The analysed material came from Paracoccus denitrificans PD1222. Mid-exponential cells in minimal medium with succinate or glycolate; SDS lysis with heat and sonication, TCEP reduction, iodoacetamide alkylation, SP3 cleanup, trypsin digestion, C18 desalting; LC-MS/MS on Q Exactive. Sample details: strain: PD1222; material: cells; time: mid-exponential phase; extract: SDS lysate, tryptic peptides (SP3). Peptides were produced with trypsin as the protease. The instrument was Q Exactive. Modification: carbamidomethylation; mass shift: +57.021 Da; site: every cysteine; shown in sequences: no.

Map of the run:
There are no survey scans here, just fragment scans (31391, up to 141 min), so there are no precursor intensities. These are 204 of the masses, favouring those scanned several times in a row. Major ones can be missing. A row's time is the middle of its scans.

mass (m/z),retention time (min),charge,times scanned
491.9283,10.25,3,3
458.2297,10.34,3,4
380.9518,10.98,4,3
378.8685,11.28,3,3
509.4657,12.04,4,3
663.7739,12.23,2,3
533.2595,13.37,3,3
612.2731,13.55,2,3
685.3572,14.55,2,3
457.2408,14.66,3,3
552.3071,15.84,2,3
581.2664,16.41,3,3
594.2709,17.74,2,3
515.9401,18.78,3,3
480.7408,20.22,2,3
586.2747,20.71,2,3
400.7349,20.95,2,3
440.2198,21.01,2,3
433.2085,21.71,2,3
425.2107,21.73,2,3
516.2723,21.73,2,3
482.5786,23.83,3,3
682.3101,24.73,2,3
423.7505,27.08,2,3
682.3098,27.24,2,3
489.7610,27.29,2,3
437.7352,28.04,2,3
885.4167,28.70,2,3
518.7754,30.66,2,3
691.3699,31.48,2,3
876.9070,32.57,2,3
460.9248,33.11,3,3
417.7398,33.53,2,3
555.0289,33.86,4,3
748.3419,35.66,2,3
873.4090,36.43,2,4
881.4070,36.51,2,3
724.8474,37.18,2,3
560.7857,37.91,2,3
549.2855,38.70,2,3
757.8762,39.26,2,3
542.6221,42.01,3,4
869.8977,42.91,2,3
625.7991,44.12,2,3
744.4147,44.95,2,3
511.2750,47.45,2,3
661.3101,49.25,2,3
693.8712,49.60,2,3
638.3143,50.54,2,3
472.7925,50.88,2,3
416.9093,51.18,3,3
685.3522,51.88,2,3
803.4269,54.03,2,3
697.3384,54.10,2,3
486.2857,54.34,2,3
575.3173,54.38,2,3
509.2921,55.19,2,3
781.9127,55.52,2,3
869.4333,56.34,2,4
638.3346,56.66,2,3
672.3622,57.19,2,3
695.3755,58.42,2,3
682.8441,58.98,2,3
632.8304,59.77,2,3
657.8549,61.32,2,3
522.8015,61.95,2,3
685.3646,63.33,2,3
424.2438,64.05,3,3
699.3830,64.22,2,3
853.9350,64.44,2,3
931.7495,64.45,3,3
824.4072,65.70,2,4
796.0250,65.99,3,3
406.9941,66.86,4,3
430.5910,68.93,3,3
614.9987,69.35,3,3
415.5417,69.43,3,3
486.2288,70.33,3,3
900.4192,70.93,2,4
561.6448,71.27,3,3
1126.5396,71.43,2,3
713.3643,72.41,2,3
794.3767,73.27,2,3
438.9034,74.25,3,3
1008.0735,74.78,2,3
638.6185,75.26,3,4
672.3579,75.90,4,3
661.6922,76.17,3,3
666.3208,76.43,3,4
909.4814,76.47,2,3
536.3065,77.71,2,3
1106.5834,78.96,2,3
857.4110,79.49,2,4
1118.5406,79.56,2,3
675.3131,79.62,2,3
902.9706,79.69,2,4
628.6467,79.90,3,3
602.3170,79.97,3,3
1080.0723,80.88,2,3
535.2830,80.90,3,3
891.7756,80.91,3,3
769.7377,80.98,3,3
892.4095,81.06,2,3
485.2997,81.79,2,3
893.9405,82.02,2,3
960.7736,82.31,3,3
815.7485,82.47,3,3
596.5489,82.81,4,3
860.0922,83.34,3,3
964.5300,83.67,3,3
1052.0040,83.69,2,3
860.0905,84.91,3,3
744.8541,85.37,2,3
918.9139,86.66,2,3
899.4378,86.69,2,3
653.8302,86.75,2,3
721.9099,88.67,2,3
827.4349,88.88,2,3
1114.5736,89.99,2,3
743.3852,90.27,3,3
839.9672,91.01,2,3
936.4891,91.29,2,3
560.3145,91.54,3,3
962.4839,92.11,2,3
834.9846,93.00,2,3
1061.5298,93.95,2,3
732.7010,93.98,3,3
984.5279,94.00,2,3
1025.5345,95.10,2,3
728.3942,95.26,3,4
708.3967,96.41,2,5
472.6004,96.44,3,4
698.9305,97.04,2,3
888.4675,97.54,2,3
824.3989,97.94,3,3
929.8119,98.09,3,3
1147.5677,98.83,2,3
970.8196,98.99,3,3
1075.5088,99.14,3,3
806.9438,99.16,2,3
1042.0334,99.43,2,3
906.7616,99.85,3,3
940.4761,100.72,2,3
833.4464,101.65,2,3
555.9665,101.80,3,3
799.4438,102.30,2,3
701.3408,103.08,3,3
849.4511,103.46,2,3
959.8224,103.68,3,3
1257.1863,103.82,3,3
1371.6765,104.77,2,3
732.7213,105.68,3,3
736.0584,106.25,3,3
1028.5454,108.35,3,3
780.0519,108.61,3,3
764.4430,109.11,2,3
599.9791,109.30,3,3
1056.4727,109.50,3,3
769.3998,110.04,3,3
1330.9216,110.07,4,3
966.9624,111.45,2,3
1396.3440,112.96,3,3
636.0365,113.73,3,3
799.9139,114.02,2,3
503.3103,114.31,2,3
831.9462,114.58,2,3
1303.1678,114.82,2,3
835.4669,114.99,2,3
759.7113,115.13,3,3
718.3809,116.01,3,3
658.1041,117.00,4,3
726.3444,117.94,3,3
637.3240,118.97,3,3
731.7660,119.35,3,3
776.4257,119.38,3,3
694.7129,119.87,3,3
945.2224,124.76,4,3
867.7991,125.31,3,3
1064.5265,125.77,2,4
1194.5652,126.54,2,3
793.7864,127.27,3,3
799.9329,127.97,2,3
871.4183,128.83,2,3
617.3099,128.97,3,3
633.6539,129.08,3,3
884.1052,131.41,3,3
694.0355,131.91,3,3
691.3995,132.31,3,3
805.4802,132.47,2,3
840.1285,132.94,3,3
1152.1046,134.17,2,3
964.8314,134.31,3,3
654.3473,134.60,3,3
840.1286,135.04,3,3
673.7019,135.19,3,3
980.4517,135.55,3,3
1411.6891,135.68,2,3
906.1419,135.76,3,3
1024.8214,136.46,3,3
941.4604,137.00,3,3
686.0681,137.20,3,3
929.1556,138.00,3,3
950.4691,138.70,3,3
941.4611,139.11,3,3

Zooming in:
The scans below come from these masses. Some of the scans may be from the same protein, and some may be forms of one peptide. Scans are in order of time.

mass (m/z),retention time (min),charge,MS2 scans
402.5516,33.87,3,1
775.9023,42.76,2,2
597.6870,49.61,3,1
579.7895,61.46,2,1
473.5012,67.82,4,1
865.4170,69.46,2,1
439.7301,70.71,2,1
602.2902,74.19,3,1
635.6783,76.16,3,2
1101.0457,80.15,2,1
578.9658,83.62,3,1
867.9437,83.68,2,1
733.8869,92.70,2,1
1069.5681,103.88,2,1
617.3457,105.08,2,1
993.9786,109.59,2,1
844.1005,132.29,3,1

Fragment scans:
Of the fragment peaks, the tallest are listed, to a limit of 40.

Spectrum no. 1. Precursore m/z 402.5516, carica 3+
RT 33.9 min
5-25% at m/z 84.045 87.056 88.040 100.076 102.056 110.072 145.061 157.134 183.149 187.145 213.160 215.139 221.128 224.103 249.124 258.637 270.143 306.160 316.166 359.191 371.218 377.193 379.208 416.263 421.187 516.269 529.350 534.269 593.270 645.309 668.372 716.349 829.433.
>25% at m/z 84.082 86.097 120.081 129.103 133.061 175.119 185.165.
ID: KFTLAEHGFR (confidence 0.99)
From: UvrABC system protein B (uvrB, A1B1L9)
Marked peaks: y1 +R at 175.119, y3 +GF at 379.208, y4 +H at 516.269, y4 2+ at 258.637, y5 +E at 645.309, y6 +A at 716.349, y7 +L at 829.433, immonium E-H2O at 84.045, immonium K-NH3 at 84.082, immonium L/I at 86.097, immonium E at 102.056, immonium H at 110.072, immonium F at 120.081

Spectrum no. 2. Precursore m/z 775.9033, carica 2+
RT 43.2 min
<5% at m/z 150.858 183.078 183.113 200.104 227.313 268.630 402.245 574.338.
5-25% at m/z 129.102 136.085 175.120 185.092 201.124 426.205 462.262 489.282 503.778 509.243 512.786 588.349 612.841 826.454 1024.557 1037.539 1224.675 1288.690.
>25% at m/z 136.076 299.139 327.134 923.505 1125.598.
ID: YYVTTPTHVSGIGR (confidence 0.99)
From: Short-chain dehydrogenase/reductase SDR (Pden_2547, A1B540)
Marked peaks: y1 +R at 175.120, y4 +GIG at 402.245, y5 +S at 489.282, y6 +V at 588.349, y8 +TH at 826.454, y9 +P at 923.505, y9 2+ at 462.262, y10 +T at 1024.557, y10 2+ at 512.786, y11 +T at 1125.598, y12 +V at 1224.675, y12 2+ at 612.841, b2 +YY at 327.134, b3 +V at 426.205, y10-H2O 2+ at 503.778, b4-H2O at 509.243, a2 at 299.139, int. VT-H2O at 183.113, int. VT at 201.124, immonium Y at 136.076

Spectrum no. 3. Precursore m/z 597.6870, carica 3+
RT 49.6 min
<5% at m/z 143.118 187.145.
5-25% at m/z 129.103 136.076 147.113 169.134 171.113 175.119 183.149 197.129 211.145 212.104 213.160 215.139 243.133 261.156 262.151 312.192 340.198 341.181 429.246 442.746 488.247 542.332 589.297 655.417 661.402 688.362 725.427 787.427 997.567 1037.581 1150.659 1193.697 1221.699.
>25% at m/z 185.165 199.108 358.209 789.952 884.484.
ID: VIEQTQRPAIILAPNK (confidence 0.99)
From: UvrABC system protein B (uvrB, A1B1L9)
Marked peaks: y1 +K at 147.113, y2 +N at 261.156, y3 +P at 358.209, y4 +A at 429.246, y5 +L at 542.332, y6 +I at 655.417, y12 2+ at 661.402, y13 2+ +Q at 725.427, y14 2+ +E at 789.952, b2 +VI at 213.160, y1-H2O at 129.103, y3-H2O at 340.198, y3-NH3 at 341.181, a2 at 185.165
Probably co-isolated: TPIPVVTPESR, 2+, precursor 598.34. Ions: y1 at 175.119, b2 at 199.108, y2 at 262.151, b3 at 312.192, y4 at 488.247, y5 at 589.297, y6 at 688.362, y7 at 787.427, y8 at 884.484, y9 at 997.567

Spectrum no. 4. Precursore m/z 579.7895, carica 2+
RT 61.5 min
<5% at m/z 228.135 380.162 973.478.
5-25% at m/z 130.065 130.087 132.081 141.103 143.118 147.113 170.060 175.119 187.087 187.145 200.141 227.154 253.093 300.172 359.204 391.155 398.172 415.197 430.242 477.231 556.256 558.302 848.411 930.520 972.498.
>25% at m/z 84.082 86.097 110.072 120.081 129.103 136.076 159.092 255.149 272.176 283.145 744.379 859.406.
ID: WIDWQASPR (confidence 0.99)
From: Short-chain dehydrogenase/reductase SDR (Pden_2547, A1B540)
Marked peaks: y1 +R at 175.119, y2 +P at 272.176, y3 +S at 359.204, y4 +A at 430.242, y5 +Q at 558.302, y6 +W at 744.379, y7 +D at 859.406, y8 +I at 972.498, b2 +WI at 300.172, b3 +D at 415.197, y2-NH3 at 255.149, immonium L/I at 86.097, immonium W at 159.092

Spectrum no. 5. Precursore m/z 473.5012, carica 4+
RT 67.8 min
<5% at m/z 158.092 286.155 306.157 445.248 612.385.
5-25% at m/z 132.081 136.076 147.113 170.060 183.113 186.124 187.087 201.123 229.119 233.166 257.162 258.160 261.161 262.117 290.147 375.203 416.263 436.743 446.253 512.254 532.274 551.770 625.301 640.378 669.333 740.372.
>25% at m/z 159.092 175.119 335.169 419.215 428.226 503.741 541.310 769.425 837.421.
ID: VRGDLVEVWPAHLEDR (confidence 0.99)
From: UvrABC system protein B (uvrB, A1B1L9)
Marked peaks: y1 +R at 175.119, y2 +D at 290.147, y4 +LE at 532.274, y5 +H at 669.333, y5 2+ at 335.169, y6 +A at 740.372, y7 +P at 837.421, y7 2+ at 419.215, y8 2+ +W at 512.254, b4 at 428.226, b5 +L at 541.310, b6 +V at 640.378, b7 +E at 769.425, y1-NH3 at 158.092, y8-NH3 2+ at 503.741, a6 at 612.385, int. DL-CO at 201.123, int. DL at 229.119, int. VW-CO at 258.160, int. VW at 286.155, int. PAH at 306.157, immonium W at 159.092

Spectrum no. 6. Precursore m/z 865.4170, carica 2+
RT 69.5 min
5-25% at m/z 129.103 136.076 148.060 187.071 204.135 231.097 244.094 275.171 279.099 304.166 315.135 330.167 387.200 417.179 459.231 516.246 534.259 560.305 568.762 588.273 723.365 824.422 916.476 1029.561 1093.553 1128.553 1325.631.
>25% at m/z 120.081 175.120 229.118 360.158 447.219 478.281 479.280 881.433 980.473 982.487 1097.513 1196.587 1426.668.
ID: VGFTEVDTGTYLGDAGK (confidence 0.99)
From: Outer membrane protein (Pden_0415, A1AZ35)
Marked peaks: y2 +GK at 204.135, y3 +A at 275.171, y5 +GD at 447.219, y6 +L at 560.305, y7 +Y at 723.365, y8 +T at 824.422, y9 +G at 881.433, y10 +T at 982.487, y11 +D at 1097.513, y12 +V at 1196.587, y13 +E at 1325.631, y14 +T at 1426.668, b3 +VGF at 304.166, b5 +TE at 534.259, b4-H2O at 387.200, b5-H2O at 516.246, a2 at 129.103, int. DA at 187.071, int. EV at 229.118, int. TE at 231.097, int. GDA at 244.094, int. TEV at 330.167, immonium F at 120.081, immonium Y at 136.076

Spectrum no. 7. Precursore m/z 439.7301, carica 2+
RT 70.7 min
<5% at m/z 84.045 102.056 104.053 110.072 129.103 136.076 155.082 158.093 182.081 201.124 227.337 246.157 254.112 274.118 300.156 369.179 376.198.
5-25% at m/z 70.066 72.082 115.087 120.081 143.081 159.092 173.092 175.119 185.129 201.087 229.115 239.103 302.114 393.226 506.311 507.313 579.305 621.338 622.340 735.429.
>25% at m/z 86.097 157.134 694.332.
ID: ALDWFAR (confidence 0.99)
From: Short-chain dehydrogenase/reductase SDR (Pden_2547, A1B540)
Marked peaks: y1 +R at 175.119, y2 +A at 246.157, y3 +F at 393.226, y4 +W at 579.305, y5 +D at 694.332, b2 +AL at 185.129, b3 +D at 300.156, y1-NH3 at 158.093, y3-NH3 at 376.198, a2 at 157.134, int. DW-CO at 274.118, int. DW at 302.114, immonium L/I at 86.097, immonium F at 120.081, immonium W at 159.092

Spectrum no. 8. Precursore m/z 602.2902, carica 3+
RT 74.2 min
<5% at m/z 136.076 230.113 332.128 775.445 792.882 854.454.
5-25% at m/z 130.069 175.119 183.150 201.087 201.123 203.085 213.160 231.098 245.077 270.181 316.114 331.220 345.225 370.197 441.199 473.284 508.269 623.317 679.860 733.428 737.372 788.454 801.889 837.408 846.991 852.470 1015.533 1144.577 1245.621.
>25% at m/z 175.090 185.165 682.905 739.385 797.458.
ID: MAEDLTEYLHEQGIR (confidence 0.99)
From: UvrABC system protein B (uvrB, A1B1L9)
Marked peaks: y1 +R at 175.119, y3 +GI at 345.225, y4 +Q at 473.284, y6 +HE at 739.385, y6 2+ at 370.197, y7 +L at 852.470, y8 +Y at 1015.533, y8 2+ at 508.269, y9 +E at 1144.577, y10 +T at 1245.621, y10 2+ at 623.317, y11 2+ +L at 679.860, y12 2+ +D at 737.372, y13 2+ +E at 801.889, y14 2+ +A at 837.408, b2 +MA at 203.085, b3 +E at 332.128, y13-H2O 2+ at 792.882, a2 at 175.090, int. AE at 201.087, int. TE at 231.098, int. ED at 245.077, int. AED at 316.114, immonium Y at 136.076

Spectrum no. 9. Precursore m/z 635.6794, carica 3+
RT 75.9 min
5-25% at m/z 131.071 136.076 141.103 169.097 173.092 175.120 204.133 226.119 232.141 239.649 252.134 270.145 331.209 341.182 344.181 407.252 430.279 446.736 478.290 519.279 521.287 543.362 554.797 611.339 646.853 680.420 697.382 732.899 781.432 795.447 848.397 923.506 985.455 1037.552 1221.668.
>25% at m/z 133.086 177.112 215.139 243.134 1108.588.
ID: IETPATAIANGADHIVVGR (confidence 0.90)
Marked peaks: y1 +R at 175.120, y2 +G at 232.141, y3 +V at 331.209, y4 +V at 430.279, y5 +I at 543.362, y6 +H at 680.420, y7 +D at 795.447, y9 +GA at 923.506, y10 +N at 1037.552, y10 2+ at 519.279, y11 +A at 1108.588, y11 2+ at 554.797, y12 +I at 1221.668, y12 2+ at 611.339, y13 2+ +A at 646.853, y14 2+ +T at 697.382, y15 2+ +A at 732.899, y16 2+ +P at 781.432, y16 3+ at 521.287, b2 +IE at 243.134, b3 +T at 344.181, a2 at 215.139, int. PA-CO at 141.103, int. PA at 169.097, int. AT at 173.092, int. TPA-H2O at 252.134, int. TPA at 270.145, int. PATA at 341.182

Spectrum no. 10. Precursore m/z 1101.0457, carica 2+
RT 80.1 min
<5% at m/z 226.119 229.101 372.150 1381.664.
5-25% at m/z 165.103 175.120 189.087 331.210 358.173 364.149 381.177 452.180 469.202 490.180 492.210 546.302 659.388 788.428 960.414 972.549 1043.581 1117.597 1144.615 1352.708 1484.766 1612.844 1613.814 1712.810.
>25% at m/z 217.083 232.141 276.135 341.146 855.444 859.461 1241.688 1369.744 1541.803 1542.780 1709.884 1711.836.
ID: SEFQPAGDQPTAIAELSQGVR (confidence 0.99)
From: UvrABC system protein B (uvrB, A1B1L9)
Marked peaks: y1 +R at 175.120, y3 +GV at 331.210, y5 +SQ at 546.302, y6 +L at 659.388, y7 +E at 788.428, y8 +A at 859.461, y9 +I at 972.549, y10 +A at 1043.581, y12 +PT at 1241.688, y13 +Q at 1369.744, y14 +D at 1484.766, y15 +G at 1541.803, y16 +A at 1612.844, y17 +P at 1709.884, y17 2+ at 855.444, b2 +SE at 217.083, b3 +F at 364.149, b4 +Q at 492.210, b9 at 960.414, y13-NH3 at 1352.708, a2 at 189.087, int. QP at 226.119, int. FQ at 276.135, int. DQP at 341.146, int. AGDQ at 372.150, int. PAGDQ at 469.202

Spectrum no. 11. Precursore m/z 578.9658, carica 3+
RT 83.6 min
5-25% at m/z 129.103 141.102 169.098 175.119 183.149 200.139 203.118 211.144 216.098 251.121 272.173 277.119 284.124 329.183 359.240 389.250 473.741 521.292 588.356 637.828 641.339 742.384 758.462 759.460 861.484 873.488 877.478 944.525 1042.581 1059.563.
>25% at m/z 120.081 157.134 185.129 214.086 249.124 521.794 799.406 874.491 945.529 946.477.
ID: AIFETNLFGTHDLTR (confidence 0.99)
From: Short-chain dehydrogenase/reductase SDR (Pden_2547, A1B540)
Marked peaks: y1 +R at 175.119, y3 +LT at 389.250, y5 +HD at 641.339, y6 +T at 742.384, y7 +G at 799.406, y8 +F at 946.477, y8 2+ at 473.741, y9 +L at 1059.563, y11 2+ +TN at 637.828, b2 +AI at 185.129, a2 at 157.134, int. TN at 216.098, int. FE-CO at 249.124, int. FE at 277.119, int. TNL at 329.183, immonium F at 120.081

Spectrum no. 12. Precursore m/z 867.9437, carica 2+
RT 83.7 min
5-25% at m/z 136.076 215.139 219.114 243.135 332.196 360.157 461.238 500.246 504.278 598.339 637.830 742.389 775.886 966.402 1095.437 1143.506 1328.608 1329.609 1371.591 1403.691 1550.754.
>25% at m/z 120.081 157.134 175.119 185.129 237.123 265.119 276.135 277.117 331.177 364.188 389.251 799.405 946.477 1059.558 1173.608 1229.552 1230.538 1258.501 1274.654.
Same neutral mass as scan 11, in a different charge state and at about the same time. The peaks in common include that scan's b2, y1, y3, y6, y7, y8, y9 and y11 2+.
ID: AIFETNLFGTHDLTR (confidence 0.99)
From: Short-chain dehydrogenase/reductase SDR (Pden_2547, A1B540)
Marked peaks: y1 +R at 175.119, y3 +LT at 389.251, y4 +D at 504.278, y6 +TH at 742.389, y7 +G at 799.405, y8 +F at 946.477, y9 +L at 1059.558, y10 +N at 1173.608, y11 +T at 1274.654, y11 2+ at 637.830, y12 +E at 1403.691, y13 +F at 1550.754, y13 2+ at 775.886, b2 +AI at 185.129, b3 +F at 332.196, b4 +E at 461.238, b12-NH3 at 1329.609, a2 at 157.134, int. LT at 215.139, int. FE at 277.117, immonium F at 120.081

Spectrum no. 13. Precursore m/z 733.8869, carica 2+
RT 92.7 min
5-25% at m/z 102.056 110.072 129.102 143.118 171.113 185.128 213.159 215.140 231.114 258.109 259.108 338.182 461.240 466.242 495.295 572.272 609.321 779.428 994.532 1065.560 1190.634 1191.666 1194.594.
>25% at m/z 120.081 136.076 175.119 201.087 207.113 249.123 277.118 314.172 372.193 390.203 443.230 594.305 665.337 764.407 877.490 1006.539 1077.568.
ID: EFLAELVAQQYR (confidence 0.99)
From: UvrABC system protein B (uvrB, A1B1L9)
Marked peaks: y1 +R at 175.119, y2 +Y at 338.182, y3 +Q at 466.242, y4 +Q at 594.305, y5 +A at 665.337, y6 +V at 764.407, y7 +L at 877.490, y8 +E at 1006.539, y9 +A at 1077.568, b2 +EF at 277.118, b3 +L at 390.203, b4 +A at 461.240, b2-H2O at 259.108, b3-H2O at 372.193, b4-H2O at 443.230, b5-H2O at 572.272, a1 at 102.056, a2 at 249.123, int. VA-CO at 143.118, int. VA at 171.113, int. LA at 185.128, int. AE at 201.087, int. LV at 213.159, int. LAE at 314.172, immonium F at 120.081, immonium Y at 136.076

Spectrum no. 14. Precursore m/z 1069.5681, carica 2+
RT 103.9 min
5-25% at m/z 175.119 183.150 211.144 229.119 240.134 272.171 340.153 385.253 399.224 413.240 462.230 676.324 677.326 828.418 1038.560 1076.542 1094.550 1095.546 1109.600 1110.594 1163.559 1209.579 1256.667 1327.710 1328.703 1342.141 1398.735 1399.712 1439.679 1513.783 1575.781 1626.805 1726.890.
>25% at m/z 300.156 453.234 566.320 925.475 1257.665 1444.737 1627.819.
ID: IDALVNNAAFAIPGAAEDLPR (confidence 0.99)
From: Short-chain dehydrogenase/reductase SDR (Pden_2547, A1B540)
Marked peaks: y1 +R at 175.119, y2 +P at 272.171, y3 +L at 385.253, y8 at 828.418, y9 +P at 925.475, y10 +I at 1038.560, y11 +A at 1109.600, y12 +F at 1256.667, y13 +A at 1327.710, y14 +A at 1398.735, y16 +NN at 1626.805, b2 +ID at 229.119, b3 +A at 300.156, b4 +L at 413.240, int. IP-CO at 183.150, int. IP at 211.144, int. DALV at 399.224, y12 iso1 at 1257.665, y13 iso1 at 1328.703

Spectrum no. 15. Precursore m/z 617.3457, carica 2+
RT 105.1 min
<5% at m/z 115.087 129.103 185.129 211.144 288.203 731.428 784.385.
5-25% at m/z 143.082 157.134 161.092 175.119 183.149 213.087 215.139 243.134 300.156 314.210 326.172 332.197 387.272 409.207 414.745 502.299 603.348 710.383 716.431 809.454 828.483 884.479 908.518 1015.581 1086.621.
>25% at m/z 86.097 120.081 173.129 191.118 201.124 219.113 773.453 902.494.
ID: FALEGLTDVLR (confidence 0.99)
From: Short-chain dehydrogenase/reductase SDR (Pden_2547, A1B540)
Marked peaks: y1 +R at 175.119, y2 +L at 288.203, y3 +V at 387.272, y4 +D at 502.299, y5 +T at 603.348, y6 +L at 716.431, y7 +G at 773.453, y8 +E at 902.494, y9 +L at 1015.581, y10 +A at 1086.621, b2 +FA at 219.113, b3 +L at 332.197, y8-H2O at 884.479, a2 at 191.118, int. AL-CO at 157.134, int. AL at 185.129, int. LT at 215.139, int. LE at 243.134, int. LEG at 300.156, immonium L/I at 86.097, immonium F at 120.081
Probably co-isolated: KGVNVPDVVLPLAALSEK, 3+, precursor 617.03. Ions: b7 at 710.383, y7 at 731.428, b8 at 809.454, y8 at 828.483, b9 at 908.518

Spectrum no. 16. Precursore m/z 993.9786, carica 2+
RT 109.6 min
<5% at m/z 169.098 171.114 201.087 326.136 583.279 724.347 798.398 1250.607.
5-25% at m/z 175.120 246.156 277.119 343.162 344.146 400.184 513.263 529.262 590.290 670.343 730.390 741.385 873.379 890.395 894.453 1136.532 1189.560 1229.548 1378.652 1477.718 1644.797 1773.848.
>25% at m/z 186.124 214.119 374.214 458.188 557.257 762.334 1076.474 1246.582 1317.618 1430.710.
ID: NVEDVLAGLWQGDTDQAR (confidence 0.99)
From: UvrABC system protein B (uvrB, A1B1L9)
Marked peaks: y1 +R at 175.120, y2 +A at 246.156, y3 +Q at 374.214, y5 +TD at 590.290, y7 +GD at 762.334, y8 +Q at 890.395, y9 +W at 1076.474, y10 +L at 1189.560, y11 +G at 1246.582, y12 +A at 1317.618, y13 +L at 1430.710, y15 +DV at 1644.797, y16 +E at 1773.848, b2 +NV at 214.119, b3 +E at 343.162, b4 +D at 458.188, b5 +V at 557.257, b6 +L at 670.343, b7 +A at 741.385, b8 +G at 798.398, y11-NH3 at 1229.548, b3-NH3 at 326.136, b7-NH3 at 724.347, b9-NH3 at 894.453, a2 at 186.124, a5 at 529.262, int. GL at 171.114, int. VED at 344.146

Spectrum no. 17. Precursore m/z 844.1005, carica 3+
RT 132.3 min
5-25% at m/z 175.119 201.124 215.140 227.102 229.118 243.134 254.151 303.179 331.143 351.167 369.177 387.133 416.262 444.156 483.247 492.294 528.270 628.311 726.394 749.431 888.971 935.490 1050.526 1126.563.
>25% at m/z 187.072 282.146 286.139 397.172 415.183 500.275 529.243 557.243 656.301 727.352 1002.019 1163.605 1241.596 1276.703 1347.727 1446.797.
ID: EGLDIPECGLVAILDADKEGFLR (confidence 0.99)
From: UvrABC system protein B (uvrB, A1B1L9)
Marked peaks: y1 +R at 175.119, y4 +GFL at 492.294, y6 +KE at 749.431, y8 +AD at 935.490, y9 +D at 1050.526, y10 +L at 1163.605, y12 +AI at 1347.727, y13 +V at 1446.797, y16 2+ +CGL at 888.971, y18 2+ +PE at 1002.019, b2 +EG at 187.072, b4 +LD at 415.183, b5 +I at 528.270, b3-H2O at 282.146, b4-H2O at 397.172, a5 at 500.275, int. LD-CO at 201.124, int. PE at 227.102, int. LD at 229.118, int. GLD at 286.139, int. CGL at 331.143, int. PEC at 387.133, int. PECG at 444.156, int. PECGL at 557.243

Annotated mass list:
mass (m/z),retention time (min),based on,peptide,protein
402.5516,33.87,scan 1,KFTLAEHGFR,uvrB
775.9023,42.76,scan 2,YYVTTPTHVSGIGR,Short-chain dehydrogenase/reductase SDR (A1B540)
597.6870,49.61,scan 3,VIEQTQRPAIILAPNK,uvrB
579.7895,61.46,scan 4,WIDWQASPR,Short-chain dehydrogenase/reductase SDR (A1B540)
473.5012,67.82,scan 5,VRGDLVEVWPAHLEDR,uvrB
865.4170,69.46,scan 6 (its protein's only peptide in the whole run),VGFTEVDTGTYLGDAGK,Outer membrane protein (A1AZ35) (rests on one peptide)
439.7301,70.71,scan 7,ALDWFAR,Short-chain dehydrogenase/reductase SDR (A1B540)
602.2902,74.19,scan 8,MAEDLTEYLHEQGIR,uvrB
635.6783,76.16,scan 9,IETPATAIANGADHIVVGR,-
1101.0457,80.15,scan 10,SEFQPAGDQPTAIAELSQGVR,uvrB
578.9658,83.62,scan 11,AIFETNLFGTHDLTR,Short-chain dehydrogenase/reductase SDR (A1B540)
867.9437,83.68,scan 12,AIFETNLFGTHDLTR,Short-chain dehydrogenase/reductase SDR (A1B540)
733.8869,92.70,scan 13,EFLAELVAQQYR,uvrB
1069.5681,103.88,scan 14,IDALVNNAAFAIPGAAEDLPR,Short-chain dehydrogenase/reductase SDR (A1B540)
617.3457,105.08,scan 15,FALEGLTDVLR,Short-chain dehydrogenase/reductase SDR (A1B540)
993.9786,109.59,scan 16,NVEDVLAGLWQGDTDQAR,uvrB
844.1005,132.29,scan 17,EGLDIPECGLVAILDADKEGFLR,uvrB

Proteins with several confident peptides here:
- Scans 1, 3, 5, 8, 10, 13, 16 and 17: 8 peptides of UvrABC system protein B (uvrB, A1B1L9). These scans cover residues 44-64, 87-102, 206-217, 230-245, 393-402, 493-507, 543-565 and 627-644 of its 741 residues.
- Scans 2, 4, 7, 11, 12, 14 and 15: 6 peptides of Short-chain dehydrogenase/reductase SDR (Pden_2547, A1B540). These scans cover residues 72-92, 97-111, 147-157, 190-198, 244-257 and 264-270 of its 272 residues.